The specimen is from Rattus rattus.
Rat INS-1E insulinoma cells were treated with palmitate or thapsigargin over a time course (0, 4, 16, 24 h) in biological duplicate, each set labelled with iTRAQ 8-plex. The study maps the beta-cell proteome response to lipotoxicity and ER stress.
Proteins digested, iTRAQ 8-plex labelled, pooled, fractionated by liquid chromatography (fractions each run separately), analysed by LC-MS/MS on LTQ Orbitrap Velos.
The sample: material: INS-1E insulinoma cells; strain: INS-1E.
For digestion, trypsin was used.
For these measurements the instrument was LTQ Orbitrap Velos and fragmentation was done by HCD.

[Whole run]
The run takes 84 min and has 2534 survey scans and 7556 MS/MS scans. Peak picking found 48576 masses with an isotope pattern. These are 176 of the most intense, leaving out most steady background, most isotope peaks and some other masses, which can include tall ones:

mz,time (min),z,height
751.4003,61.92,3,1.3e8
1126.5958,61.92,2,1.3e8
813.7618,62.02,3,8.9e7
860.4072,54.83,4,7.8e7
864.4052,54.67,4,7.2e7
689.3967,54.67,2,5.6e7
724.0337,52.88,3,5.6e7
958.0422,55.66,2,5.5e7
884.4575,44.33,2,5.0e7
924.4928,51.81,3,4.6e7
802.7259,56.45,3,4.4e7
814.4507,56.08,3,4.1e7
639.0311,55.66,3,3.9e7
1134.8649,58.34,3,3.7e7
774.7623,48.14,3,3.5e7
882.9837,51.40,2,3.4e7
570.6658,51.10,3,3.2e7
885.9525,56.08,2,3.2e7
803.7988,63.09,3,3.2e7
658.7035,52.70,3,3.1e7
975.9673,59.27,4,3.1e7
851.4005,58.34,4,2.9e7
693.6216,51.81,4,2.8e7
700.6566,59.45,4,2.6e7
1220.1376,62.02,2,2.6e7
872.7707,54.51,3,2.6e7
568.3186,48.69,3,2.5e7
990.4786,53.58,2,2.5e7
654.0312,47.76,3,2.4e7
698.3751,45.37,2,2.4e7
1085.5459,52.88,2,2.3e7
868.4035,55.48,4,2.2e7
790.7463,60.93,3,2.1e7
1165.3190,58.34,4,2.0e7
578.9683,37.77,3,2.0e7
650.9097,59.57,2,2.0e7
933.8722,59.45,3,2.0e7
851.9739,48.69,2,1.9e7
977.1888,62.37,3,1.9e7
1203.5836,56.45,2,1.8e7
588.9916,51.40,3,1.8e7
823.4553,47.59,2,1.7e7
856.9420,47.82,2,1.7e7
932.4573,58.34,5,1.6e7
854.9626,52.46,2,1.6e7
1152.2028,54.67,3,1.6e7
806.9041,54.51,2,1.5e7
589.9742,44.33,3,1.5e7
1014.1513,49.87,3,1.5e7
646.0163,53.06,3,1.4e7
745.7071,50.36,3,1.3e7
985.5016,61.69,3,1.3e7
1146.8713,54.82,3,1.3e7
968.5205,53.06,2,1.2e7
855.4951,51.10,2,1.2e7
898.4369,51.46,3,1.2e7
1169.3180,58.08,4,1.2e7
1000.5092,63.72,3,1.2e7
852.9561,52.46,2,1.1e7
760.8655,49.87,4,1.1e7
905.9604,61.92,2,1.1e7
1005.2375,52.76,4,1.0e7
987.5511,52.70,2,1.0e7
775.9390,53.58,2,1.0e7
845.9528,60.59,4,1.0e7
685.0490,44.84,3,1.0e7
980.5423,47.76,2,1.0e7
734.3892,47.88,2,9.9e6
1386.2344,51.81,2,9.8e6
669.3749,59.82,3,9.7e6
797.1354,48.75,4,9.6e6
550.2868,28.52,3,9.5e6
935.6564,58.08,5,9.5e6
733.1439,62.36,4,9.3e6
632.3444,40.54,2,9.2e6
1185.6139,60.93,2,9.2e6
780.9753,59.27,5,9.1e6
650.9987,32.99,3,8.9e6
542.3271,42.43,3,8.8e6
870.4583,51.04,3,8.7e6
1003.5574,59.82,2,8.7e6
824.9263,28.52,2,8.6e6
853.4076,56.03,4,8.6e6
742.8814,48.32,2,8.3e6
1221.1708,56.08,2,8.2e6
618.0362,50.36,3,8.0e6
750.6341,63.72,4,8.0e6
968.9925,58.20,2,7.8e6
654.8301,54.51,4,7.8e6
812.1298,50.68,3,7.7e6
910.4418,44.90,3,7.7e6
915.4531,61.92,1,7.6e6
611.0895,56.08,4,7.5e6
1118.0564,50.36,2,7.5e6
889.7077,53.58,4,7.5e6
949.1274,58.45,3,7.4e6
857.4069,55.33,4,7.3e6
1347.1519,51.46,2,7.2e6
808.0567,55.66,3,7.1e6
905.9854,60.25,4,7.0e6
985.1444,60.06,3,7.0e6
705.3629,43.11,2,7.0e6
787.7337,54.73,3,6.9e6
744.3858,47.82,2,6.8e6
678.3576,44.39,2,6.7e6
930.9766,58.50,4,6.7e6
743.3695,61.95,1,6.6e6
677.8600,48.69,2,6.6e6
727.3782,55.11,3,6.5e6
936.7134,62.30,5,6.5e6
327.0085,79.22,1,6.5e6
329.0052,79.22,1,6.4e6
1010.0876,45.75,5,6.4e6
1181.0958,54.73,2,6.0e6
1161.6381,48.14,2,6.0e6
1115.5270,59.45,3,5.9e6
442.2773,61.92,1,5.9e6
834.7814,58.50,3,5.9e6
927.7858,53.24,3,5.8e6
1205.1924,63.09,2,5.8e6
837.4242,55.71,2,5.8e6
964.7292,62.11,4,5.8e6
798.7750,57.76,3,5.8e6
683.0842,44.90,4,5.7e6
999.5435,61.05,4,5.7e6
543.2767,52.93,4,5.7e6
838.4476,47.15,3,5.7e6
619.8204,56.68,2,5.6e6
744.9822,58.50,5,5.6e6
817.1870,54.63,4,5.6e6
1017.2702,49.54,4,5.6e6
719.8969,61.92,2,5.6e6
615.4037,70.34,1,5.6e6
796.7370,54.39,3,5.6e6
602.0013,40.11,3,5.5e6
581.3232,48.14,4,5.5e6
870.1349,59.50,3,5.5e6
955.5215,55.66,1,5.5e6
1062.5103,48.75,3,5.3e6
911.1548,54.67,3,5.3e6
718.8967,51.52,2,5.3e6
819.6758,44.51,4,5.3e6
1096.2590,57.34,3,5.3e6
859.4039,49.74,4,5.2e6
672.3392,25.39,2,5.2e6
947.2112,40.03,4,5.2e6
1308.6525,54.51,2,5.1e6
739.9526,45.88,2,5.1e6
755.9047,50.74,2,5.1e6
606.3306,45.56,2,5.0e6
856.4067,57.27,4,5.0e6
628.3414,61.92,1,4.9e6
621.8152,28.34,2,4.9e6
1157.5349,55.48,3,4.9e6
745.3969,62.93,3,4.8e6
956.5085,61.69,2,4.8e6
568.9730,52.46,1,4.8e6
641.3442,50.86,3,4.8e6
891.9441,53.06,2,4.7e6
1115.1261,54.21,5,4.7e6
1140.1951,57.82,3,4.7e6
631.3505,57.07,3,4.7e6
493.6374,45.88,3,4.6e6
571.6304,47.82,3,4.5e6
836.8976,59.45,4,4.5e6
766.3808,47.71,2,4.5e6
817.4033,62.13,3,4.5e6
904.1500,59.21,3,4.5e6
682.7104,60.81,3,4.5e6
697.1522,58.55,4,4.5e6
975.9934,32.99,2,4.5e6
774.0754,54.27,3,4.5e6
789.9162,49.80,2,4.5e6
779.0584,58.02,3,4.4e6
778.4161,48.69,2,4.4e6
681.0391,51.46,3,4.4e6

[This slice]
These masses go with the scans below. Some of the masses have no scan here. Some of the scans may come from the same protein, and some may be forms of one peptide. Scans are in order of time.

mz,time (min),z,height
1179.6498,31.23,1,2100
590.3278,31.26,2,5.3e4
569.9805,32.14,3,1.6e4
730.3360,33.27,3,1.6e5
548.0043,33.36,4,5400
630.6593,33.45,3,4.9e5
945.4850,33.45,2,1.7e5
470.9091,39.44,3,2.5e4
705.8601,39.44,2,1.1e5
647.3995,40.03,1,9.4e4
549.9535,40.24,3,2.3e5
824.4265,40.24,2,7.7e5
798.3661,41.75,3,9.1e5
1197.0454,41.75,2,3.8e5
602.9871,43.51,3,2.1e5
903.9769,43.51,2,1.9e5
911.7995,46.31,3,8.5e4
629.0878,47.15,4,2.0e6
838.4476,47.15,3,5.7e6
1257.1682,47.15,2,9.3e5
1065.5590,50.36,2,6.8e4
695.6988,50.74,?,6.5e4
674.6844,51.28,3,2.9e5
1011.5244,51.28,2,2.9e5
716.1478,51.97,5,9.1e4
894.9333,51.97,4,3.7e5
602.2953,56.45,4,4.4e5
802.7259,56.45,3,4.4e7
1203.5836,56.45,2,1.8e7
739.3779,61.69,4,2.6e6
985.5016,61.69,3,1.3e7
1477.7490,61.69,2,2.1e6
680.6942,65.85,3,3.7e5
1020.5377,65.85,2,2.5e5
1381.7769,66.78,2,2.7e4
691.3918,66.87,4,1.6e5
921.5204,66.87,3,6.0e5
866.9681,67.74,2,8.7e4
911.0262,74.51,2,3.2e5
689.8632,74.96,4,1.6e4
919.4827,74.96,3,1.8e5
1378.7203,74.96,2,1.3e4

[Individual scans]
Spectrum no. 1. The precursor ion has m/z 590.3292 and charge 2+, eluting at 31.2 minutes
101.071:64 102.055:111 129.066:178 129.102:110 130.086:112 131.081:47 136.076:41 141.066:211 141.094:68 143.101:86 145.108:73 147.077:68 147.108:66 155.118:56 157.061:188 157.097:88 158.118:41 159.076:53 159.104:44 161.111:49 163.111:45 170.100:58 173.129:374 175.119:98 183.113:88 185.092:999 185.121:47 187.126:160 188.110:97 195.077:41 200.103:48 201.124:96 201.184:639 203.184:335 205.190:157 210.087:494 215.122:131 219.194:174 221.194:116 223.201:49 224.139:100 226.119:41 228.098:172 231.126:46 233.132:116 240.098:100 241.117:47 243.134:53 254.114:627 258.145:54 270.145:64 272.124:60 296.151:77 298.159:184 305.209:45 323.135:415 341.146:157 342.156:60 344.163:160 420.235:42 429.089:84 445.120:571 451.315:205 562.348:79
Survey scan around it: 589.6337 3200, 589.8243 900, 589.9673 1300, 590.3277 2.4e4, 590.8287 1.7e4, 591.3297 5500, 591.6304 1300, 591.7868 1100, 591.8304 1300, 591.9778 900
Labelled peaks: 101.07 -> immonium Q | 102.06 -> immonium E | 157.10 -> a2 | 185.09 -> b2 | 254.11 -> b3-H2O | 272.12 -> b3 | 305.21 -> whole tag | 341.15 -> b4-H2O | 342.16 -> b4-H2O iso1 | 451.32 -> y1 | 562.35 -> y2-NH3
Candidate peptides: {"[Acetyl]-AASSLEQK[iTRAQ8plex]": 0.90}

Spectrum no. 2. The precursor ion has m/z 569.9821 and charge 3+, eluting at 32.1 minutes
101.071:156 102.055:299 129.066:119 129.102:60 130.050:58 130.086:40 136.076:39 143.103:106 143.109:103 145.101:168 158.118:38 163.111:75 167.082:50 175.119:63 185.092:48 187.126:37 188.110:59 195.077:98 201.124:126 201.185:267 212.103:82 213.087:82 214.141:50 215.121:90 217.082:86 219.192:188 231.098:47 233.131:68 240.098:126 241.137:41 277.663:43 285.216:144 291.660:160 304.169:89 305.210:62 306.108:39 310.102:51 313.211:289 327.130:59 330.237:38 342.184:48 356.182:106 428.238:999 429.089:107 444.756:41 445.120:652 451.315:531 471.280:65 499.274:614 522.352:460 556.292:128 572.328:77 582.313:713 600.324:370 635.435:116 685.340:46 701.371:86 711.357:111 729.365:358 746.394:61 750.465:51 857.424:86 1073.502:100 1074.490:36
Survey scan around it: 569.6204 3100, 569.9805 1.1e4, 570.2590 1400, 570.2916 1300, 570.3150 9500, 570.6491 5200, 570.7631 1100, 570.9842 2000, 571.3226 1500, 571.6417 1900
Labelled peaks: 102.06 -> immonium E | 175.12 -> y1 | 277.66 -> y4^2 | 305.21 -> whole tag | 499.27 -> y9^2
Candidate peptides: {"[iTRAQ8plex]-AFSTSSGLVEHIR": 0.55, "[iTRAQ8plex]-RPRSESRSWSR": 0.15}

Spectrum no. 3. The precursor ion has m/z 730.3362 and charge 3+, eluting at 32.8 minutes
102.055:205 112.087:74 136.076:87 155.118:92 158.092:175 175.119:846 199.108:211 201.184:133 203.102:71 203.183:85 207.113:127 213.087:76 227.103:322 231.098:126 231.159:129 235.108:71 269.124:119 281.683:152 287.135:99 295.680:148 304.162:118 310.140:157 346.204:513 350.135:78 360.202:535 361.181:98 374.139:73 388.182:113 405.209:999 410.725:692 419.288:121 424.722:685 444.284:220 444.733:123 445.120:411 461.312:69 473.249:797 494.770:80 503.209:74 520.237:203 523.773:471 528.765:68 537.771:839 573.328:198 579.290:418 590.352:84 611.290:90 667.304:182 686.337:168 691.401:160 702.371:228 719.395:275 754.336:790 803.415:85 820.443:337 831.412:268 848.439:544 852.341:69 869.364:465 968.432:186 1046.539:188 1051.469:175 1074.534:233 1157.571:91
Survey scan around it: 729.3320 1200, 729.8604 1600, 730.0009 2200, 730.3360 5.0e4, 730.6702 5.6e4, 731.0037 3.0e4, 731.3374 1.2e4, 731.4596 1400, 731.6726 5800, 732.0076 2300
Labelled peaks: 102.06 -> immonium E | 112.09 -> immonium R-NH3 | 158.09 -> y1-NH3 | 175.12 -> y1 | 199.11 -> internal EP-CO | 203.10 -> internal TE-CO | 207.11 -> internal SF-CO | 213.09 -> internal TE-H2O | 227.10 -> internal EP | 231.10 -> internal TE | 231.16 -> b1^2 | 235.11 -> internal SF | 287.14 -> y2-NH3 | 295.68 -> b2^2 | 304.16 -> y2 | 350.14 -> internal DSF | 360.20 -> b3^2 | 374.14 -> internal PEM[Oxidation] | 388.18 -> y3-NH3 | 405.21 -> y3 | 424.72 -> b4^2 | 461.31 -> b1 | 473.25 -> b5^2 | 503.21 -> y4-NH3 | 520.24 -> y4 | 528.77 -> b6-H2O^2 | 537.77 -> b6^2 | 573.33 -> b2-NH3 | 590.35 -> b2 | 611.29 -> b7^2 | 667.30 -> y5 | 691.40 -> a3 | 702.37 -> b3-NH3 | 719.40 -> b3 | 754.34 -> y6 | 820.44 -> a4 | 831.41 -> b4-NH3 | 848.44 -> b4 | 852.34 -> y7-NH3 | 869.36 -> y7 | 968.43 -> y8 | 1046.54 -> a6 | 1051.47 -> y9-CH4SO | 1074.53 -> b6 | 1157.57 -> b7-CH4SO
Candidate peptides: {"[iTRAQ8plex]-REEEPEM[Oxidation]VDSFDTER": 0.99}

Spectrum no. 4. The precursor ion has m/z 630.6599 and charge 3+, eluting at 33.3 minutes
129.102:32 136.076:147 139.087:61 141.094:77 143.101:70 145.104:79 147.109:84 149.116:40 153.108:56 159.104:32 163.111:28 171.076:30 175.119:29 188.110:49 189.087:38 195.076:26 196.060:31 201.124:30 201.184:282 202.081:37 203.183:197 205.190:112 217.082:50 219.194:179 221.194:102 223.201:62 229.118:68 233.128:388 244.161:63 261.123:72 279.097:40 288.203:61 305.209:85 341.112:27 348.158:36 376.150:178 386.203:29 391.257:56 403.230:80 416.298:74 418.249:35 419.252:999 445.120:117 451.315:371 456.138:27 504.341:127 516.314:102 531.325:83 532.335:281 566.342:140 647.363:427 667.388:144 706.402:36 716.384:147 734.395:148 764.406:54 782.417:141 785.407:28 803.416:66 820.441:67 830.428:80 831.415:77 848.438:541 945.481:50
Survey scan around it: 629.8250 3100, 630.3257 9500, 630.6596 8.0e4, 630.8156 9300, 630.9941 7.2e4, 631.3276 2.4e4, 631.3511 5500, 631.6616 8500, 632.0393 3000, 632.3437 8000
Labelled peaks: 136.08 -> immonium Y | 189.09 -> internal DT-CO | 201.12 -> internal ID-CO | 202.08 -> internal SN | 217.08 -> internal DT | 229.12 -> internal ID | 233.13 -> internal PY-CO | 261.12 -> internal PY | 279.10 -> internal YD | 305.21 -> whole tag | 376.15 -> internal PYD | 391.26 -> a1 | 419.25 -> b1 | 451.32 -> y1 | 504.34 -> a2 | 532.34 -> b2 | 566.34 -> y2 | 647.36 -> b3 | 667.39 -> y3 | 706.40 -> a4 | 716.38 -> b4-H2O | 734.40 -> b4 | 764.41 -> y4-H2O | 782.42 -> y4 | 820.44 -> a5 | 830.43 -> b5-H2O | 831.42 -> b5-NH3 | 848.44 -> b5 | 945.48 -> b6
Candidate peptides: {"[iTRAQ8plex]-NIDSNPYDTDK[iTRAQ8plex]": 0.99}

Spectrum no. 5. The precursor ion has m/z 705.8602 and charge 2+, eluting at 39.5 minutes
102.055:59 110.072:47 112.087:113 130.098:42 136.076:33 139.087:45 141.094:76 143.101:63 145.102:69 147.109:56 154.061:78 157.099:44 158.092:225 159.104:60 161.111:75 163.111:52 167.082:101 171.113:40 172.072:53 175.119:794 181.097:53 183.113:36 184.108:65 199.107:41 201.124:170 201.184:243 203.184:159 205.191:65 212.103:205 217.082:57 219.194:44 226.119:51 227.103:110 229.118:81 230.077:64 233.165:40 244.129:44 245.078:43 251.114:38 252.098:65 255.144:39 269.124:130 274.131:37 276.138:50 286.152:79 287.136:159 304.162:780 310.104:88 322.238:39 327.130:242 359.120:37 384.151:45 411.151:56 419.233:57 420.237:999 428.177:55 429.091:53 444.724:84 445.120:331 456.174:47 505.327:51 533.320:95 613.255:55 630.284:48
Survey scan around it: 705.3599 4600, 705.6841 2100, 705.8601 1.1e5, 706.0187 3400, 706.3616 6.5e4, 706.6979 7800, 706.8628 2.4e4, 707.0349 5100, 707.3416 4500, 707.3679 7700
Labelled peaks: 102.06 -> immonium E | 112.09 -> immonium R-NH3 | 158.09 -> y1-NH3 | 171.11 -> internal TP-CO | 175.12 -> y1 | 181.10 -> internal TP-H2O | 184.11 -> internal PN-CO | 199.11 -> internal TP | 212.10 -> internal PN | 217.08 -> internal DE-CO | 230.08 -> internal ND | 245.08 -> internal DE | 286.15 -> y2-H2O | 287.14 -> y2-NH3 | 304.16 -> y2 | 327.13 -> internal PND | 359.12 -> internal NDE | 420.24 -> b1 | 428.18 -> internal TPND | 456.17 -> internal PNDE | 505.33 -> a2 | 533.32 -> b2 | 613.26 -> y5-NH3 | 630.28 -> y5
Candidate peptides: {"[iTRAQ8plex]-DIFTPNDER": 0.99}

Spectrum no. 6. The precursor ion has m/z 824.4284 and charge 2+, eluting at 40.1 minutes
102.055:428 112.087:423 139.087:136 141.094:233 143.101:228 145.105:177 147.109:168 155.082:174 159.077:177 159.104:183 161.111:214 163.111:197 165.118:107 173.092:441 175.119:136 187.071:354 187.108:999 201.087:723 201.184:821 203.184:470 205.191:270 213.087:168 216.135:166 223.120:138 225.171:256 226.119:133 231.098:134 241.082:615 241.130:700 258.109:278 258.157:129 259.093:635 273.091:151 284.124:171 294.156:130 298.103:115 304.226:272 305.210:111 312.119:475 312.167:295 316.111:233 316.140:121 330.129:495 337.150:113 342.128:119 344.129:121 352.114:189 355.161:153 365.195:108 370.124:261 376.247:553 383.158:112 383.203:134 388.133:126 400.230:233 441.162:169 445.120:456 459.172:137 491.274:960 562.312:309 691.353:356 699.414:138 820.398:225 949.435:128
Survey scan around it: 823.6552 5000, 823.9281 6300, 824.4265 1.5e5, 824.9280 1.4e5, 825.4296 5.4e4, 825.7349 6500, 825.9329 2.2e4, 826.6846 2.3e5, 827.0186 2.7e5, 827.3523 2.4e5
Labelled peaks: 102.06 -> immonium E | 112.09 -> immonium R-NH3 | 187.11 -> y2 | 298.10 -> internal DAE-H2O | 305.21 -> whole tag | 312.12 -> internal AEE-H2O | 316.11 -> internal DAE | 330.13 -> internal AEE | 370.12 -> internal EEE-H2O | 376.25 -> b1 | 388.13 -> internal EEE | 400.23 -> internal AATR | 459.17 -> internal AEEE | 491.27 -> b2 | 562.31 -> b3 | 691.35 -> b4 | 699.41 -> y7 | 820.40 -> b5 | 949.44 -> b6
Candidate peptides: {"[iTRAQ8plex]-ADAEEEAATRIPA": 0.99}

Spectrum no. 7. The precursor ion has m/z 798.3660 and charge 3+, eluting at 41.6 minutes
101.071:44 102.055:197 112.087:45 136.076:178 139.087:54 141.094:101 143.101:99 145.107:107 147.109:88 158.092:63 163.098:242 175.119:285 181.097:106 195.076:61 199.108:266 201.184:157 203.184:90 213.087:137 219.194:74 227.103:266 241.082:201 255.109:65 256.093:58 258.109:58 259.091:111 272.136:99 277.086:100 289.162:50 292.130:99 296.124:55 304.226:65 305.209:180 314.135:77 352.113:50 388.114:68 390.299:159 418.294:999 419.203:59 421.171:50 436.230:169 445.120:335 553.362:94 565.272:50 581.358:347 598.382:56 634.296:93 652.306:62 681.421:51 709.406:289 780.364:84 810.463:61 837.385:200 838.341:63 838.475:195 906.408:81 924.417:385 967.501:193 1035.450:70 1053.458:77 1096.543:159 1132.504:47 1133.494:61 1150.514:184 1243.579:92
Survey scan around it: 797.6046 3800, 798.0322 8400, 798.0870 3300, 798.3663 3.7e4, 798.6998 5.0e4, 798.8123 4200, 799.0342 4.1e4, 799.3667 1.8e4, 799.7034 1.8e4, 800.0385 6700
Labelled peaks: 101.07 -> immonium Q | 102.06 -> immonium E | 112.09 -> immonium R-NH3 | 136.08 -> immonium Y | 158.09 -> y1-NH3 | 175.12 -> y1 | 199.11 -> internal PE-CO | 227.10 -> internal PE | 241.08 -> internal EE-H2O | 258.11 -> internal QE | 259.09 -> internal EE | 272.14 -> y2-NH3 | 277.09 -> internal EM[Oxidation] | 289.16 -> y2 | 292.13 -> internal YQ | 296.12 -> internal PES-H2O | 305.21 -> whole tag | 314.14 -> internal PES | 390.30 -> a1 | 418.29 -> b1 | 421.17 -> internal YQE | 436.23 -> y3 | 553.36 -> a2 | 565.27 -> y4 | 581.36 -> b2 | 634.30 -> y5-H2O | 652.31 -> y5 | 681.42 -> a3 | 780.36 -> y7 | 837.39 -> y8 | 906.41 -> y9-H2O | 924.42 -> y9 | 967.50 -> b5 | 1035.45 -> y10-H2O | 1053.46 -> y10 | 1096.54 -> b6 | 1132.50 -> y11-H2O | 1133.49 -> y11-NH3 | 1150.51 -> y11 | 1243.58 -> b7
Candidate peptides: {"[iTRAQ8plex]-IYQEEEM[Oxidation]PESGAGSEFNR": 0.99}

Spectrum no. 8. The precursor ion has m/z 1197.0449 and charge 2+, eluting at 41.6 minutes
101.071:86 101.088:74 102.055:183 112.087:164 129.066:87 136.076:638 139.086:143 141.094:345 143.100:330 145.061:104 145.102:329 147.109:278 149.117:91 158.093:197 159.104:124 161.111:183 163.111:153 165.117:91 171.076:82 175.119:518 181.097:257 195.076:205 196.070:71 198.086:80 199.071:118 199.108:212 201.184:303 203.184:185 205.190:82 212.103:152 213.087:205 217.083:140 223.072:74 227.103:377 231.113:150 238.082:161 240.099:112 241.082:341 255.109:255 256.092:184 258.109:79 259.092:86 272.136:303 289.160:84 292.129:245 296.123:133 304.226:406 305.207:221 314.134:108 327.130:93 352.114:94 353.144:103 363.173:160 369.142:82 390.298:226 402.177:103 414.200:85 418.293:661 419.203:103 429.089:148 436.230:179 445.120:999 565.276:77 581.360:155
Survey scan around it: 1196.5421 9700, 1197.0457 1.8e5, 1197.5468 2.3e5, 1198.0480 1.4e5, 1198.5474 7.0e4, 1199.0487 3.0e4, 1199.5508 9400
The same neutral mass as scan 7, in a different charge state and at about the same time. Recurring here: that scan's b1, b2, y1, y2, y3 and y4.
Labelled peaks: 101.07 -> immonium Q | 102.06 -> immonium E | 112.09 -> immonium R-NH3 | 136.08 -> immonium Y | 158.09 -> y1-NH3 | 175.12 -> y1 | 272.14 -> y2-NH3 | 289.16 -> y2 | 296.12 -> internal PES-H2O | 305.21 -> whole tag | 314.13 -> internal PES | 390.30 -> a1 | 418.29 -> b1 | 419.20 -> y3-NH3 | 436.23 -> y3 | 565.28 -> y4 | 581.36 -> b2
Candidate peptides: {"[iTRAQ8plex]-IYQEEEM[Oxidation]PESGAGSEFNR": 0.90}

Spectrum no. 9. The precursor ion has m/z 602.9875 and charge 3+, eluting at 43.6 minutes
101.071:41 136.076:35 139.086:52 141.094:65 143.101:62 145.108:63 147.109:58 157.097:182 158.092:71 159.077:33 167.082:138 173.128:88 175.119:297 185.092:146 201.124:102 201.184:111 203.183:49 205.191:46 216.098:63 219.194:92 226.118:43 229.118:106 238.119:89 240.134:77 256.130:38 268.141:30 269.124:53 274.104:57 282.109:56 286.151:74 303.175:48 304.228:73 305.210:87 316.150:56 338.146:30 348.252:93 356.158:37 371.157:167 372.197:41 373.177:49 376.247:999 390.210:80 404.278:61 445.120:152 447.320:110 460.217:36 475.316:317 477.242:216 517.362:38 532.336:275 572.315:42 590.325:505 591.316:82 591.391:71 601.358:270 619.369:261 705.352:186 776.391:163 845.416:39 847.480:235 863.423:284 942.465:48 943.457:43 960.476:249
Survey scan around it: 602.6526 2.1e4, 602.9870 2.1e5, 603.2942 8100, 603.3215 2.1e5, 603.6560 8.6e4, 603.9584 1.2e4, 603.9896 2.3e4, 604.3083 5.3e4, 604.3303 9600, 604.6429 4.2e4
Labelled peaks: 101.07 -> immonium Q | 157.10 -> internal VG | 158.09 -> y1-NH3 | 159.08 -> internal SA | 167.08 -> internal PS-H2O | 173.13 -> internal SL-CO | 175.12 -> y1 | 185.09 -> internal PS | 201.12 -> internal SL | 216.10 -> internal SQ | 229.12 -> internal LD | 238.12 -> internal PSA-H2O | 256.13 -> internal PSA | 274.10 -> internal SAD | 286.15 -> y2-NH3 | 303.18 -> y2 | 305.21 -> whole tag | 316.15 -> internal SLD | 348.25 -> a1 | 371.16 -> internal DPSA | 372.20 -> y3-H2O | 373.18 -> y3-NH3 | 376.25 -> b1 | 390.21 -> y3 | 447.32 -> a2 | 460.22 -> y4-NH3 | 475.32 -> b2 | 477.24 -> y4 | 532.34 -> b3 | 572.32 -> y5-H2O | 590.33 -> y5 | 601.36 -> b4-H2O | 619.37 -> b4 | 705.35 -> y6 | 776.39 -> y7 | 845.42 -> y8-H2O | 847.48 -> b6 | 863.42 -> y8 | 942.47 -> y9-H2O | 943.46 -> y9-NH3 | 960.48 -> y9
Candidate peptides: {"[iTRAQ8plex]-AVGSLDPSADLSSQR": 0.99}

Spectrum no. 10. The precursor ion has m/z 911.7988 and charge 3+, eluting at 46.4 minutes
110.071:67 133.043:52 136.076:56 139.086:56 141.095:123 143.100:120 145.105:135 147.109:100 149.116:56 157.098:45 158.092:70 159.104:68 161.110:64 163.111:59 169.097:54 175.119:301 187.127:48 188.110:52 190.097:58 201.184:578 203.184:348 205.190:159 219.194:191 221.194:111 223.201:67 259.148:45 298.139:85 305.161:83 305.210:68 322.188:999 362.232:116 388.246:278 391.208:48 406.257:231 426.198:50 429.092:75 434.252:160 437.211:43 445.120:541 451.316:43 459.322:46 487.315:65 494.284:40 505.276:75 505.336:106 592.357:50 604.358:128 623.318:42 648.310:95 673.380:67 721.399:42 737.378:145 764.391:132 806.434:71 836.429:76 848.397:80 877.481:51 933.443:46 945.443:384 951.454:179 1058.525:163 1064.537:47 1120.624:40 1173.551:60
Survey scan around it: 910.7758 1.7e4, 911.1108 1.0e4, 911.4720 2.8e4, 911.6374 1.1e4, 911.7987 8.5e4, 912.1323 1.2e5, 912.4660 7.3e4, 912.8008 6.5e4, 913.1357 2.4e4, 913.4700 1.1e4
Labelled peaks: 158.09 -> y1-NH3 | 175.12 -> y1 | 298.14 -> internal PAE | 305.16 -> y2-NH3 | 305.21 -> whole tag | 322.19 -> y2 | 406.26 -> b1 | 426.20 -> internal PAEQ | 437.21 -> y3 | 487.32 -> b2-H2O | 505.34 -> b2 | 592.36 -> b3 | 648.31 -> y5-CH4SO | 721.40 -> b4 | 806.43 -> b9^2 | 836.43 -> b5 | 848.40 -> y7-CH4SO | 933.44 -> b6-H2O | 945.44 -> y8-CH4SO | 951.45 -> b6 | 1058.53 -> y9-CH4SO | 1064.54 -> b7 | 1173.55 -> y10-CH4SO
Candidate peptides: {"[iTRAQ8plex]-TVSEDDLK[iTRAQ8plex]DIPAEQM[Oxidation]DFR": 0.99}

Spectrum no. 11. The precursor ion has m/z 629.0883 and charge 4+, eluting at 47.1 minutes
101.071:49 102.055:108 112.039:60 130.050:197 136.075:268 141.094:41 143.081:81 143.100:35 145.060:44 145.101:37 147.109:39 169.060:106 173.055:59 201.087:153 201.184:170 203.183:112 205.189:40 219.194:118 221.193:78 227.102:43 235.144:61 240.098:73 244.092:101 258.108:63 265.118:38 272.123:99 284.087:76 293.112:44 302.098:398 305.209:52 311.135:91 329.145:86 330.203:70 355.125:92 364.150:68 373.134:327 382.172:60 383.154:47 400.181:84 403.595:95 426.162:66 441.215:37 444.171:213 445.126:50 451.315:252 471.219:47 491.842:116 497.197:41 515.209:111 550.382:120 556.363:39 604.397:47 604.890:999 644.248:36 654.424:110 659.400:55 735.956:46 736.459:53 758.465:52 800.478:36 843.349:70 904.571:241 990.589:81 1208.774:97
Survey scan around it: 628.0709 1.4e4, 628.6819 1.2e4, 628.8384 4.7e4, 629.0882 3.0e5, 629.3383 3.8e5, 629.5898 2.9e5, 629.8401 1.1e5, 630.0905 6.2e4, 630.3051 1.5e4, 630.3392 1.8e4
Labelled peaks: 101.07 -> immonium Q | 102.06 -> a1 | 130.05 -> b1 | 136.08 -> immonium Y | 143.08 -> internal AA | 145.06 -> internal GD-CO | 169.06 -> b2-H2O | 173.06 -> internal GD | 201.09 -> internal AE | 227.10 -> internal PE | 240.10 -> internal EQ-H2O | 244.09 -> internal GDA | 258.11 -> internal EQ | 265.12 -> internal EY-CO | 272.12 -> internal AAE | 284.09 -> b3-H2O | 293.11 -> internal EY | 302.10 -> b3 | 305.21 -> whole tag | 311.14 -> internal AEQ-H2O | 329.15 -> internal AEQ | 355.13 -> b4-H2O | 364.15 -> internal AEY | 373.13 -> b4 | 400.18 -> internal AAEQ | 403.60 -> y5^3 | 426.16 -> b5-H2O | 444.17 -> b5 | 451.32 -> y1 | 491.84 -> y3^2 | 497.20 -> b6-H2O | 515.21 -> b6 | 550.38 -> y2 | 556.36 -> y4^2 | 604.89 -> y5^2 | 644.25 -> b7 | 654.42 -> y6^2 | 659.40 -> internal PEK[iTRAQ8plex] | 735.96 -> y7^2 | 736.46 -> y7^2 iso1 | 758.47 -> internal VPEK[iTRAQ8plex] | 800.48 -> y8^2 | 843.35 -> b9 | 1208.77 -> y5
Candidate peptides: {"[Acetyl]-SGDAAAEQAAEYVPEK[iTRAQ8plex]VK[iTRAQ8plex]": 0.99}

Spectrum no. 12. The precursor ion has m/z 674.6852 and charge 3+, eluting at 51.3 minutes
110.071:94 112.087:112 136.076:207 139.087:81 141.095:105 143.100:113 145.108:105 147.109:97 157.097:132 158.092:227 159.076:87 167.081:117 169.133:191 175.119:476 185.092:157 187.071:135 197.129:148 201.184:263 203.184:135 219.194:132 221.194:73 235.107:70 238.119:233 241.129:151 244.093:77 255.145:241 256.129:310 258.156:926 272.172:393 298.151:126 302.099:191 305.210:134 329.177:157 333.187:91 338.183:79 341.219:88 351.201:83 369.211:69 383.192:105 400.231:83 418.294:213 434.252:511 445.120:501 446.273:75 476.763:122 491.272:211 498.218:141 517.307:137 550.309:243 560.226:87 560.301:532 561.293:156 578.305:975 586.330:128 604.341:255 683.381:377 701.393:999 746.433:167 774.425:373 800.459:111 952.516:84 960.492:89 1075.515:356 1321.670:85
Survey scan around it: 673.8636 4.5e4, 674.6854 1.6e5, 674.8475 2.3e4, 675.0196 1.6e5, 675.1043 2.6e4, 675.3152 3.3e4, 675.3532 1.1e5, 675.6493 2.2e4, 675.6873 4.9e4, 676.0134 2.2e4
Labelled peaks: 112.09 -> immonium R-NH3 | 157.10 -> internal SP-CO | 158.09 -> y1-NH3 | 159.08 -> internal SA | 167.08 -> internal SP-H2O | 169.13 -> internal PV-CO | 175.12 -> y1 | 185.09 -> internal SP | 187.07 -> internal AD | 197.13 -> internal PV | 238.12 -> internal PSA-H2O | 256.13 -> internal PSA | 258.16 -> y2-H2O | 302.10 -> internal ADD | 305.21 -> whole tag | 329.18 -> internal SALG | 333.19 -> y3 | 351.20 -> y7^2 | 369.21 -> internal PSAL | 383.19 -> internal PVAD | 434.25 -> b1 | 446.27 -> y4 | 491.27 -> b2 | 498.22 -> internal PVADD | 517.31 -> y5 | 550.31 -> a3 | 560.30 -> b3-H2O | 578.31 -> b3 | 586.33 -> y6-H2O | 604.34 -> y6 | 683.38 -> y7-H2O | 701.39 -> y7 | 746.43 -> a5 | 774.43 -> b5 | 800.46 -> y8 | 960.49 -> b7 | 1075.52 -> b8 | 1321.67 -> b10
Candidate peptides: {"[iTRAQ8plex]-EGSPVADDFVPSALGTR": 0.99}

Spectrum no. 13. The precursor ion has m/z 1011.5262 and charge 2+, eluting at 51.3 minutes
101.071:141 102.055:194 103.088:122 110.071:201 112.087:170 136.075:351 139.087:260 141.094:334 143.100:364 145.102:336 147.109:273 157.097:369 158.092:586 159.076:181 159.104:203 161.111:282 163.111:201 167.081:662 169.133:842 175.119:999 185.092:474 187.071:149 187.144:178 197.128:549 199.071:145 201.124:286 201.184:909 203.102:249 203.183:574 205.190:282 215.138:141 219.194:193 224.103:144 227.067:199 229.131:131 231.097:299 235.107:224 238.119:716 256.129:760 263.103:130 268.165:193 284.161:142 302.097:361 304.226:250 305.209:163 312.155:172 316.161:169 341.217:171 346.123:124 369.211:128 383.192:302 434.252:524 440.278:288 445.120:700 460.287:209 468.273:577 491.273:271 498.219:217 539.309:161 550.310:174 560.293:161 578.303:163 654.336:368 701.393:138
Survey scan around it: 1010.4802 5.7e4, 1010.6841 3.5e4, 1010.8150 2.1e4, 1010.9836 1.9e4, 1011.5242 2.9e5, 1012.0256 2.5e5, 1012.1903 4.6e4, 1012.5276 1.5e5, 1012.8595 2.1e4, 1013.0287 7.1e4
Same neutral mass as scan 12, in a different charge state and at about the same time. The peaks in common include scan 12's b1, b2, b3, y1 and y7.
Labelled peaks: 102.06 -> immonium E | 112.09 -> immonium R-NH3 | 158.09 -> y1-NH3 | 175.12 -> y1 | 305.21 -> whole tag | 316.16 -> y3-NH3 | 434.25 -> b1 | 491.27 -> b2 | 550.31 -> a3 | 560.29 -> b3-H2O | 578.30 -> b3 | 701.39 -> y7
Candidate peptides: {"[iTRAQ8plex]-EGSPVADDFVPSALGTR": 0.90}

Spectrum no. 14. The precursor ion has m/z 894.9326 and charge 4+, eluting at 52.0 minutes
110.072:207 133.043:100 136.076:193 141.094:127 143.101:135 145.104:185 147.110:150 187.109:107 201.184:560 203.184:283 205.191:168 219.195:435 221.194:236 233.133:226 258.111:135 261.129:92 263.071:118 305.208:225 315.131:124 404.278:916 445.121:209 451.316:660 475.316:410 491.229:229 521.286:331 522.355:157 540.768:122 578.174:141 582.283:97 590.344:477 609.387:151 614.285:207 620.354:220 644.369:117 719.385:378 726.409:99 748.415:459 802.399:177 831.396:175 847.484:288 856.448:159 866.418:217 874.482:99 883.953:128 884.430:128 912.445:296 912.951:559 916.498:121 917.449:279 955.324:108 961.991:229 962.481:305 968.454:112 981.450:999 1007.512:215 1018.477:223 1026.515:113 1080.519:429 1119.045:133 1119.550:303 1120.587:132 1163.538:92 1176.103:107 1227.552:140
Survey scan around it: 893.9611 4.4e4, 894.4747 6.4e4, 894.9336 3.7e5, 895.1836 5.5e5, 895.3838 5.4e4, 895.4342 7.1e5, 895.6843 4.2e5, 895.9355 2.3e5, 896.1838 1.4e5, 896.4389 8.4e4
Labelled peaks: 133.04 -> immonium C(cam) | 136.08 -> immonium Y | 233.13 -> internal M[Oxidation]L-CO | 258.11 -> internal QE | 261.13 -> internal M[Oxidation]L | 263.07 -> internal M[Oxidation]D | 305.21 -> whole tag | 315.13 -> internal GQE | 404.28 -> b1 | 451.32 -> y1 | 475.32 -> b2 | 522.36 -> y2 | 590.34 -> b3 | 609.39 -> y3 | 719.39 -> b4 | 802.40 -> y11^2 | 856.45 -> y5 | 866.42 -> b5 | 912.45 -> y13^2 | 912.95 -> y13^2 iso1 | 917.45 -> b6-CH4SO | 961.99 -> y14^2 | 962.48 -> y14^2 iso1 | 981.45 -> b6 | 1026.52 -> y15^2 | 1080.52 -> b7 | 1119.05 -> y17^2 | 1119.55 -> y17^2 iso1 | 1163.54 -> b8-CH4SO | 1227.55 -> b8
Candidate peptides: {"[iTRAQ8plex]-VADEM[Oxidation]DVM[Oxidation]LGQEVGYSIRFEDC[Carbamidomethyl]SSAK[iTRAQ8plex]": 0.99}

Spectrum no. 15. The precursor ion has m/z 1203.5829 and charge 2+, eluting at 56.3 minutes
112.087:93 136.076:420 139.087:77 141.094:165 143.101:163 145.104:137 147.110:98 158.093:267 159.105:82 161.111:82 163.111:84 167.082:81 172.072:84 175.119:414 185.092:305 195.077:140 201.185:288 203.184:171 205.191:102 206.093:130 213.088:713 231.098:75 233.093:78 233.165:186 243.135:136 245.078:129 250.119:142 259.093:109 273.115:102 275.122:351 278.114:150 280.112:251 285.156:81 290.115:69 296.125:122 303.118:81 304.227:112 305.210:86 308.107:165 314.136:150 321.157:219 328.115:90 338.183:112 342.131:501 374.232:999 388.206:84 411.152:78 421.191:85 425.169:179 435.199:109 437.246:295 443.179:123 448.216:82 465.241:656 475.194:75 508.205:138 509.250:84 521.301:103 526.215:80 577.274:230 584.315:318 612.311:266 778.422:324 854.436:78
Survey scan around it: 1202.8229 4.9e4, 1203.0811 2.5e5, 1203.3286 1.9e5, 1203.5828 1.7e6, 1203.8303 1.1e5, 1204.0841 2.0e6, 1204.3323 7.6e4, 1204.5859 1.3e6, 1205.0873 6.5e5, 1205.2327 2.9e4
Labelled peaks: 112.09 -> immonium R-NH3 | 136.08 -> immonium Y | 158.09 -> y1-NH3 | 175.12 -> y1 | 285.16 -> internal IGN | 305.21 -> whole tag | 321.16 -> y2-NH3 | 338.18 -> y2 | 342.13 -> internal PDE | 435.20 -> y3-NH3 | 437.25 -> a1 | 443.18 -> internal PDET | 448.22 -> internal IGNY | 465.24 -> b1 | 509.25 -> y4 | 584.32 -> a2 | 612.31 -> b2 | 854.44 -> b4
Candidate peptides: {"[iTRAQ8plex]-C[Carbamidomethyl]FIEEIPDETM[Oxidation]VIGNYR": 0.90}

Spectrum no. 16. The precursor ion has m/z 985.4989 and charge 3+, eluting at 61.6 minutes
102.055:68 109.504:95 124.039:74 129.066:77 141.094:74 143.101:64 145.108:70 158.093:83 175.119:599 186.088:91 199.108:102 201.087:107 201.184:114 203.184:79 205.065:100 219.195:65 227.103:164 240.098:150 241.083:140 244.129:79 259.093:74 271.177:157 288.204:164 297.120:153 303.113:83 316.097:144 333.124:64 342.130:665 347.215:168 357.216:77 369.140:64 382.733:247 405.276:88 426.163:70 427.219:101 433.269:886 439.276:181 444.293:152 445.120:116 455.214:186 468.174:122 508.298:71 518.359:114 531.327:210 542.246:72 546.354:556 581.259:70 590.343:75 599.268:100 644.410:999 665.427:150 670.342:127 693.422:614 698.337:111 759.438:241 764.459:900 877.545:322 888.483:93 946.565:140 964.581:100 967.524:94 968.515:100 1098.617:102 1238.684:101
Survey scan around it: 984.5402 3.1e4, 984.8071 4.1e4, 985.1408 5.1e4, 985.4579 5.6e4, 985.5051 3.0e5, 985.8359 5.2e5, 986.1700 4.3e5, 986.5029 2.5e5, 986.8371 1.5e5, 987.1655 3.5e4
Labelled peaks: 102.06 -> immonium E | 158.09 -> y1-NH3 | 175.12 -> y1 | 186.09 -> internal QG | 199.11 -> internal PE-CO | 201.09 -> internal AE | 205.07 -> internal GM[Oxidation] | 227.10 -> internal PE | 241.08 -> internal EE-H2O | 244.13 -> internal SGV | 259.09 -> internal EE | 271.18 -> y2-NH3 | 288.20 -> y2 | 303.11 -> internal C[Carbamidomethyl]AA | 333.12 -> internal QGM[Oxidation] | 342.13 -> internal PED | 357.22 -> internal LSGV | 405.28 -> a1 | 433.27 -> b1 | 444.29 -> y4 | 455.21 -> internal LPED | 518.36 -> a2 | 531.33 -> y5 | 542.25 -> internal PEDLS | 546.35 -> b2 | 599.27 -> internal PEDLSG | 644.41 -> y6 | 665.43 -> a3 | 693.42 -> b3 | 759.44 -> y7 | 764.46 -> b4 | 877.55 -> b5 | 888.48 -> y8 | 946.57 -> b6-H2O | 964.58 -> b6 | 967.52 -> y9-H2O | 968.52 -> y9-NH3 | 1098.62 -> y10 | 1238.68 -> y12-CH4SO
Candidate peptides: {"[iTRAQ8plex]-QLFALSC[Carbamidomethyl]AAEEQGM[Oxidation]LPEDLSGVIR": 0.99}

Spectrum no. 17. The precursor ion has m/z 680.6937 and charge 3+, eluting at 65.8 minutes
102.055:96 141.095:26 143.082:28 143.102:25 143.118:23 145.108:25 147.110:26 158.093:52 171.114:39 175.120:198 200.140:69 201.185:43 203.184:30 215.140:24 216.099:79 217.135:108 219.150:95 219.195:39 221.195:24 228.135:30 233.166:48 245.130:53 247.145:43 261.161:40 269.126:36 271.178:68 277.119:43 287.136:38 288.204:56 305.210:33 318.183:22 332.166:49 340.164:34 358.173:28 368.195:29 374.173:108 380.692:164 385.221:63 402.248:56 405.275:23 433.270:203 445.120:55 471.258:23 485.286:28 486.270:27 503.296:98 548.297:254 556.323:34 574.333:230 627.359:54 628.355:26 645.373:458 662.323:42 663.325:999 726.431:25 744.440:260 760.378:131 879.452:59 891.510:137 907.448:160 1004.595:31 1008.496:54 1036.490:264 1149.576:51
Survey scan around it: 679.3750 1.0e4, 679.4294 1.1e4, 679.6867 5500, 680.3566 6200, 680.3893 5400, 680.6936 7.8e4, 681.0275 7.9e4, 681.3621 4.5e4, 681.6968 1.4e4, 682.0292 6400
Labelled peaks: 102.06 -> immonium E | 143.08 -> internal AA | 143.12 -> internal VA-CO | 158.09 -> y1-NH3 | 171.11 -> internal VA | 175.12 -> y1 | 200.14 -> internal NI-CO | 216.10 -> internal TN | 217.14 -> internal PF-CO | 219.15 -> internal FV-CO | 228.14 -> internal NI | 233.17 -> internal LF-CO | 245.13 -> internal PF | 247.15 -> internal FV | 261.16 -> internal LF | 269.13 -> internal ATN-H2O | 271.18 -> y2-NH3 | 277.12 -> internal FE | 287.14 -> internal ATN | 288.20 -> y2 | 305.21 -> whole tag | 318.18 -> internal FVA | 358.17 -> internal AATN | 374.17 -> internal PFE | 385.22 -> y3-NH3 | 402.25 -> y3 | 405.28 -> a1 | 433.27 -> b1 | 485.29 -> y4-H2O | 486.27 -> y4-NH3 | 503.30 -> y4 | 548.30 -> b2 | 556.32 -> y5-H2O | 574.33 -> y5 | 627.36 -> y6-H2O | 628.36 -> y6-H2O iso1 | 645.37 -> y6 | 663.33 -> b3 | 726.43 -> y7-H2O | 744.44 -> y7 | 760.38 -> b4 | 879.45 -> a5 | 891.51 -> y8 | 907.45 -> b5 | 1004.60 -> y9 | 1008.50 -> a6 | 1036.49 -> b6 | 1149.58 -> b7
Candidate peptides: {"[iTRAQ8plex]-QDDPFELFVAATNIR": 0.99}

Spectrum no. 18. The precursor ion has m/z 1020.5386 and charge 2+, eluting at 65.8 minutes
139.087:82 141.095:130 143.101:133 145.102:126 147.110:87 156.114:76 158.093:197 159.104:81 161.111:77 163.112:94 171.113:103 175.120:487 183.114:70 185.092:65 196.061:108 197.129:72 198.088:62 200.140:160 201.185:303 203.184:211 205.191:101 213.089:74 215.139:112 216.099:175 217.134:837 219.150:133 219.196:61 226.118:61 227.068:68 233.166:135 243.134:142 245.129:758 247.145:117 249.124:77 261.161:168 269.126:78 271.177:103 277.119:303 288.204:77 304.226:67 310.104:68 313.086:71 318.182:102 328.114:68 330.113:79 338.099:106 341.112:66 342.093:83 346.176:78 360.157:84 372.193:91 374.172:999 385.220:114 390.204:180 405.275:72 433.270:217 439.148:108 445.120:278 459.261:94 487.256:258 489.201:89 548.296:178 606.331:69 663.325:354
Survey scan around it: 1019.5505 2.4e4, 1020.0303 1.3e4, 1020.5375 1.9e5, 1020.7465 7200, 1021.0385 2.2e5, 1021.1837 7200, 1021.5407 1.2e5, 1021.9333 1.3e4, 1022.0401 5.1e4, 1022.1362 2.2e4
The same neutral mass as scan 17, in a different charge state and at about the same time. The peaks in common include that scan's b1, b2, b3, y1 and y2.
Labelled peaks: 158.09 -> y1-NH3 | 175.12 -> y1 | 271.18 -> y2-NH3 | 288.20 -> y2 | 385.22 -> y3-NH3 | 405.28 -> a1 | 433.27 -> b1 | 548.30 -> b2 | 663.33 -> b3
Candidate peptides: {"[iTRAQ8plex]-QDDPFELFVAATNIR": 0.90}

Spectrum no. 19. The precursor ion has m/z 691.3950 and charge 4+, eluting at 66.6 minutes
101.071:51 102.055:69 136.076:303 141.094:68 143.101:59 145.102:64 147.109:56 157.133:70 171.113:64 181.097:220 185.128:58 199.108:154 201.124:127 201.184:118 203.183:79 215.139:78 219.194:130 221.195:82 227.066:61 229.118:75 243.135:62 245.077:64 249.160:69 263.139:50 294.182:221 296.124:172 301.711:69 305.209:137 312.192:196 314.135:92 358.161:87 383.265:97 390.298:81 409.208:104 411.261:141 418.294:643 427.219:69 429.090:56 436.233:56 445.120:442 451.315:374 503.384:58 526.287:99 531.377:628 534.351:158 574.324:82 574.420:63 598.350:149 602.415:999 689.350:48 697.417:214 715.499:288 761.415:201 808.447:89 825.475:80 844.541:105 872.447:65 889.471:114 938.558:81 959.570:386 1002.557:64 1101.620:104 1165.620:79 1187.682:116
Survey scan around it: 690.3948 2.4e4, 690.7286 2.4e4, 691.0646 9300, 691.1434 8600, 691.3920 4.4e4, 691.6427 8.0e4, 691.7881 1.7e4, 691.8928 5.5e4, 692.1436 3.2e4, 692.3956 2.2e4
Labelled peaks: 101.07 -> immonium Q | 102.06 -> immonium E | 136.08 -> immonium Y | 157.13 -> internal LA-CO | 171.11 -> internal PT-CO | 181.10 -> internal PT-H2O | 185.13 -> internal LA | 199.11 -> internal PT | 201.12 -> internal DI-CO | 215.14 -> internal TL | 227.07 -> internal ED-H2O | 229.12 -> internal DI | 243.14 -> internal IE | 245.08 -> internal ED | 263.14 -> internal VY | 294.18 -> internal PTL-H2O | 296.12 -> internal DPT-H2O | 305.21 -> whole tag | 312.19 -> internal PTL | 314.14 -> internal DPT | 358.16 -> internal IED | 390.30 -> a1 | 411.26 -> internal PTLV | 418.29 -> b1 | 427.22 -> internal IDPT | 451.32 -> y1 | 503.38 -> a2 | 531.38 -> b2 | 534.35 -> y2-CH4SO | 574.32 -> internal PTLVY | 574.42 -> a3 | 598.35 -> y2 | 602.42 -> b3 | 697.42 -> y3-CH4SO | 715.50 -> b4 | 761.42 -> y3 | 825.48 -> y4-CH4SO | 844.54 -> b5 | 872.45 -> y4-NH3 | 889.47 -> y4 | 938.56 -> y5-CH4SO | 959.57 -> b6 | 1002.56 -> y5 | 1101.62 -> y6-CH4SO | 1165.62 -> y6 | 1187.68 -> b8
Candidate peptides: {"[iTRAQ8plex]-LLAIEDIDPTLVYIQYM[Oxidation]K[iTRAQ8plex]": 0.99}

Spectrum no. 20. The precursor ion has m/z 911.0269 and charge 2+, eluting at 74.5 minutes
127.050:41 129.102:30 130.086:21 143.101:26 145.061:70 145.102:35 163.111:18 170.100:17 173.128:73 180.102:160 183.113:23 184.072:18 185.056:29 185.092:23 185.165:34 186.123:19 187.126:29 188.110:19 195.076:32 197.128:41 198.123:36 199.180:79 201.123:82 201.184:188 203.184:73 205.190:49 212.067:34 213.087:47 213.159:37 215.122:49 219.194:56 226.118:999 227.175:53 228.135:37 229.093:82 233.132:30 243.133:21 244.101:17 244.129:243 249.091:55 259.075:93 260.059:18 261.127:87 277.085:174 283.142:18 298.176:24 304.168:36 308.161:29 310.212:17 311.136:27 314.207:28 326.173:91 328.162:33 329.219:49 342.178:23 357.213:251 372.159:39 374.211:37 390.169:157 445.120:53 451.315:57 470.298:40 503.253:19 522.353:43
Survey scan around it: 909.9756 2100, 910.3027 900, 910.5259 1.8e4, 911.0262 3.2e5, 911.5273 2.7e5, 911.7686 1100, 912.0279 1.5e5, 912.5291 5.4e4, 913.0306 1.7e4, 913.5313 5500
Labelled peaks: no ion series assigned
Candidate peptides: unidentified

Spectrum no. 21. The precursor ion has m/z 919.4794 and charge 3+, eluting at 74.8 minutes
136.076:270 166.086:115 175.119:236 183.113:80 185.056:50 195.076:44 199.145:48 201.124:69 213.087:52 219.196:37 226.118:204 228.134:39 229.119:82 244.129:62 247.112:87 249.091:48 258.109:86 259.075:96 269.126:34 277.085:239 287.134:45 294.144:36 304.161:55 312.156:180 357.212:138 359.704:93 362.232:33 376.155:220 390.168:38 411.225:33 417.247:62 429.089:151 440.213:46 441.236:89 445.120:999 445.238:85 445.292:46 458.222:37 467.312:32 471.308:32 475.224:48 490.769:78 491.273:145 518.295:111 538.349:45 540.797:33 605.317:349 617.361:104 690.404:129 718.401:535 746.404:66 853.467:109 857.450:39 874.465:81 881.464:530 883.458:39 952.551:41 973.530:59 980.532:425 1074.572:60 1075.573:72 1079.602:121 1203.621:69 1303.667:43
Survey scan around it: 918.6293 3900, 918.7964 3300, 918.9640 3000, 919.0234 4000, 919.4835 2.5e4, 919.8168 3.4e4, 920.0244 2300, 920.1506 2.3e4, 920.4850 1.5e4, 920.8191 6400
Labelled peaks: 136.08 -> immonium Y | 175.12 -> y1 | 183.11 -> internal TV-H2O | 199.15 -> internal VV | 201.12 -> internal TV | 228.13 -> internal NL | 229.12 -> internal EV | 247.11 -> internal VM[Oxidation] | 249.09 -> internal M[Oxidation]E-CO | 258.11 -> internal QE | 259.08 -> internal M[Oxidation]E-H2O | 277.09 -> internal M[Oxidation]E | 287.13 -> y2-NH3 | 304.16 -> y2 | 362.23 -> b1 | 376.16 -> internal VM[Oxidation]E | 417.25 -> y3 | 458.22 -> internal ETVQ | 475.22 -> internal VVM[Oxidation]E | 491.27 -> b2 | 518.30 -> y4 | 605.32 -> b3 | 617.36 -> y5 | 690.40 -> a4 | 718.40 -> b4 | 746.40 -> y6 | 853.47 -> a5 | 874.47 -> y7 | 881.46 -> b5 | 952.55 -> a6 | 973.53 -> y8 | 980.53 -> b6 | 1074.57 -> y9 | 1075.57 -> y9 iso1 | 1079.60 -> b7 | 1203.62 -> y10
Candidate peptides: {"[iTRAQ8plex]-GENLYVVM[Oxidation]EVVETVQEVTLER": 0.99}

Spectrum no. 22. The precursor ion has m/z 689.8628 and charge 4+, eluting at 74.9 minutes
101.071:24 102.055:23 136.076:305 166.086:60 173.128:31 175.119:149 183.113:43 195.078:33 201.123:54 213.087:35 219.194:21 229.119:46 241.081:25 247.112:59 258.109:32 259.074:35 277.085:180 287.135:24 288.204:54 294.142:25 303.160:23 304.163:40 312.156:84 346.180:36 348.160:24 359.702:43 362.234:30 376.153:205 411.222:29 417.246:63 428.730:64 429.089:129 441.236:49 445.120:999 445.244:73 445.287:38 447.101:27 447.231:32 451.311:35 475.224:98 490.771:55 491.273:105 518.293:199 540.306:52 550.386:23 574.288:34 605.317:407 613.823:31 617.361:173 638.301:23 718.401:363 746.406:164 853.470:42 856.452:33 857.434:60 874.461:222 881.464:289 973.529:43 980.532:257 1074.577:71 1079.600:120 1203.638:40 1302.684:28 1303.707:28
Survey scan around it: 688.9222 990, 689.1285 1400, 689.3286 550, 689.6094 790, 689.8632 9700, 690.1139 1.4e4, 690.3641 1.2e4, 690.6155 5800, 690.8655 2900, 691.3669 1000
Same neutral mass as scan 21, at another charge and at about the same time. The peaks in common include that scan's y2, y3, y4, y5, y6, y7, y8 and y9.
Labelled peaks: 101.07 -> immonium Q | 102.06 -> immonium E | 136.08 -> immonium Y | 173.13 -> internal TV-CO | 175.12 -> y1 | 183.11 -> internal TV-H2O | 201.12 -> internal TV | 229.12 -> internal EV | 247.11 -> internal VM[Oxidation] | 258.11 -> internal QE | 259.07 -> internal M[Oxidation]E-H2O | 277.09 -> internal M[Oxidation]E | 287.14 -> y2-NH3 | 304.16 -> y2 | 346.18 -> internal VVM[Oxidation] | 362.23 -> b1 | 376.15 -> internal VM[Oxidation]E | 417.25 -> y3 | 428.73 -> y7-H2O^2 | 475.22 -> internal VVM[Oxidation]E | 491.27 -> b2 | 518.29 -> y4 | 605.32 -> b3 | 617.36 -> y5 | 718.40 -> b4 | 746.41 -> y6 | 853.47 -> a5 | 856.45 -> y7-H2O | 857.43 -> y7-NH3 | 874.46 -> y7 | 881.46 -> b5 | 973.53 -> y8 | 980.53 -> b6 | 1074.58 -> y9 | 1079.60 -> b7 | 1302.68 -> y11 | 1303.71 -> y11 iso1
Candidate peptides: {"[iTRAQ8plex]-GENLYVVM[Oxidation]EVVETVQEVTLER": 0.99}

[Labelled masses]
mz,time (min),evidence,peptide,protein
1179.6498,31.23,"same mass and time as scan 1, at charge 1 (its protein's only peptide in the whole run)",[Acetyl]-AASSLEQK[iTRAQ8plex],Map2k7 (rests on one peptide)
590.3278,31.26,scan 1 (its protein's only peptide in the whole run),[Acetyl]-AASSLEQK[iTRAQ8plex],Map2k7 (rests on one peptide)
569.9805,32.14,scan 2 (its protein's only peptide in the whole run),[iTRAQ8plex]-AFSTSSGLVEHIR (uncertain),"Zfp26, if the peptide is right (rests on one peptide)"
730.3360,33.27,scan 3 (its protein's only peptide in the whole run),[iTRAQ8plex]-REEEPEM[Oxidation]VDSFDTER,Mrpl55 (rests on one peptide)
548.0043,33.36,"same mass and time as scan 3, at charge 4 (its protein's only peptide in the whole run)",[iTRAQ8plex]-REEEPEM[Oxidation]VDSFDTER,Mrpl55 (rests on one peptide)
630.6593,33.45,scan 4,[iTRAQ8plex]-NIDSNPYDTDK[iTRAQ8plex],Nsf
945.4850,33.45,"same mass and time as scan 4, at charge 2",[iTRAQ8plex]-NIDSNPYDTDK[iTRAQ8plex],Nsf
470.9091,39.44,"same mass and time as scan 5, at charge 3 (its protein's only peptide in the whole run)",[iTRAQ8plex]-DIFTPNDER,Exoc1 (rests on one peptide)
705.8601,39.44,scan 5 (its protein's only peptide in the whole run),[iTRAQ8plex]-DIFTPNDER,Exoc1 (rests on one peptide)
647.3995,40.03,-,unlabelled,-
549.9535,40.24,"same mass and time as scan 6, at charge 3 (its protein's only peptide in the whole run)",[iTRAQ8plex]-ADAEEEAATRIPA,Dync1i2 (rests on one peptide)
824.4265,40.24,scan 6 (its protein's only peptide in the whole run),[iTRAQ8plex]-ADAEEEAATRIPA,Dync1i2 (rests on one peptide)
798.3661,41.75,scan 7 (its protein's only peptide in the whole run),[iTRAQ8plex]-IYQEEEM[Oxidation]PESGAGSEFNR,Gtf2f1 (rests on one peptide)
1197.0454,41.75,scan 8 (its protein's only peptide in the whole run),[iTRAQ8plex]-IYQEEEM[Oxidation]PESGAGSEFNR,Gtf2f1 (rests on one peptide)
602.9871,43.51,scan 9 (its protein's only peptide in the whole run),[iTRAQ8plex]-AVGSLDPSADLSSQR,Ptprt (rests on one peptide)
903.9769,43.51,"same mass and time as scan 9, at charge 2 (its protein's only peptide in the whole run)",[iTRAQ8plex]-AVGSLDPSADLSSQR,Ptprt (rests on one peptide)
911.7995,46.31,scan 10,[iTRAQ8plex]-TVSEDDLK[iTRAQ8plex]DIPAEQM[Oxidation]DFR,Mylk
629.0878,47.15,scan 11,[Acetyl]-SGDAAAEQAAEYVPEK[iTRAQ8plex]VK[iTRAQ8plex],Cstf3
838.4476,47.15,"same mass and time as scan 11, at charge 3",[Acetyl]-SGDAAAEQAAEYVPEK[iTRAQ8plex]VK[iTRAQ8plex],Cstf3
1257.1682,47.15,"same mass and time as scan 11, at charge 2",[Acetyl]-SGDAAAEQAAEYVPEK[iTRAQ8plex]VK[iTRAQ8plex],Cstf3
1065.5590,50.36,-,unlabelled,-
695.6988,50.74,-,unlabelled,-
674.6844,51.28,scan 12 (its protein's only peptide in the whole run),[iTRAQ8plex]-EGSPVADDFVPSALGTR,Eef1akmt2 (rests on one peptide)
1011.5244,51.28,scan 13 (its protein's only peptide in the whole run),[iTRAQ8plex]-EGSPVADDFVPSALGTR,Eef1akmt2 (rests on one peptide)
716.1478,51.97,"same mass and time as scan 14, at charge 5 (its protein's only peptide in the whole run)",[iTRAQ8plex]-VADEM[Oxidation]DVM[Oxidation]LGQEVGYSIRFEDC[Carbamidomethyl]SSAK[iTRAQ8plex],Dhx15 (rests on one peptide)
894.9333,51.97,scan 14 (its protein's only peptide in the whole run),[iTRAQ8plex]-VADEM[Oxidation]DVM[Oxidation]LGQEVGYSIRFEDC[Carbamidomethyl]SSAK[iTRAQ8plex],Dhx15 (rests on one peptide)
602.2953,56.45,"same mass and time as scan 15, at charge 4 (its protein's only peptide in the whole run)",[iTRAQ8plex]-C[Carbamidomethyl]FIEEIPDETM[Oxidation]VIGNYR,Tmed4 (rests on one peptide)
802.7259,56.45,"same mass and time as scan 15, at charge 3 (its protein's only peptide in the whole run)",[iTRAQ8plex]-C[Carbamidomethyl]FIEEIPDETM[Oxidation]VIGNYR,Tmed4 (rests on one peptide)
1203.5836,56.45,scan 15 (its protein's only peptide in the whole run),[iTRAQ8plex]-C[Carbamidomethyl]FIEEIPDETM[Oxidation]VIGNYR,Tmed4 (rests on one peptide)
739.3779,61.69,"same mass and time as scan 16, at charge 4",[iTRAQ8plex]-QLFALSC[Carbamidomethyl]AAEEQGM[Oxidation]LPEDLSGVIR,Gnai2
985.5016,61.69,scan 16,[iTRAQ8plex]-QLFALSC[Carbamidomethyl]AAEEQGM[Oxidation]LPEDLSGVIR,Gnai2
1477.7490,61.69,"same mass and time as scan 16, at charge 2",[iTRAQ8plex]-QLFALSC[Carbamidomethyl]AAEEQGM[Oxidation]LPEDLSGVIR,Gnai2
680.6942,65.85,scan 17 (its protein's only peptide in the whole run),[iTRAQ8plex]-QDDPFELFVAATNIR,Nat10 (rests on one peptide)
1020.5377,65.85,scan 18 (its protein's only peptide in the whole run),[iTRAQ8plex]-QDDPFELFVAATNIR,Nat10 (rests on one peptide)
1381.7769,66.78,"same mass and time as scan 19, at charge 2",[iTRAQ8plex]-LLAIEDIDPTLVYIQYM[Oxidation]K[iTRAQ8plex],Cstf3
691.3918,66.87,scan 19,[iTRAQ8plex]-LLAIEDIDPTLVYIQYM[Oxidation]K[iTRAQ8plex],Cstf3
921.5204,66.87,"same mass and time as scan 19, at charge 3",[iTRAQ8plex]-LLAIEDIDPTLVYIQYM[Oxidation]K[iTRAQ8plex],Cstf3
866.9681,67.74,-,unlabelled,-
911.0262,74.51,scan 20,unlabelled,-
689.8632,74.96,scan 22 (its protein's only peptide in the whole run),[iTRAQ8plex]-GENLYVVM[Oxidation]EVVETVQEVTLER,Gsdma (rests on one peptide)
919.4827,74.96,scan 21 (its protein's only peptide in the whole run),[iTRAQ8plex]-GENLYVVM[Oxidation]EVVETVQEVTLER,Gsdma (rests on one peptide)
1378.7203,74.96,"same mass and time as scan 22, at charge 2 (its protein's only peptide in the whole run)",[iTRAQ8plex]-GENLYVVM[Oxidation]EVVETVQEVTLER,Gsdma (rests on one peptide)

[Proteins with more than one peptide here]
- Scans 11 and 19: 2 peptides of Cleavage stimulation factor subunit 3 (Cstf3, F1M4W7, Rattus norvegicus). These scans cover residues 2-19 and 366-383 of its 717 residues.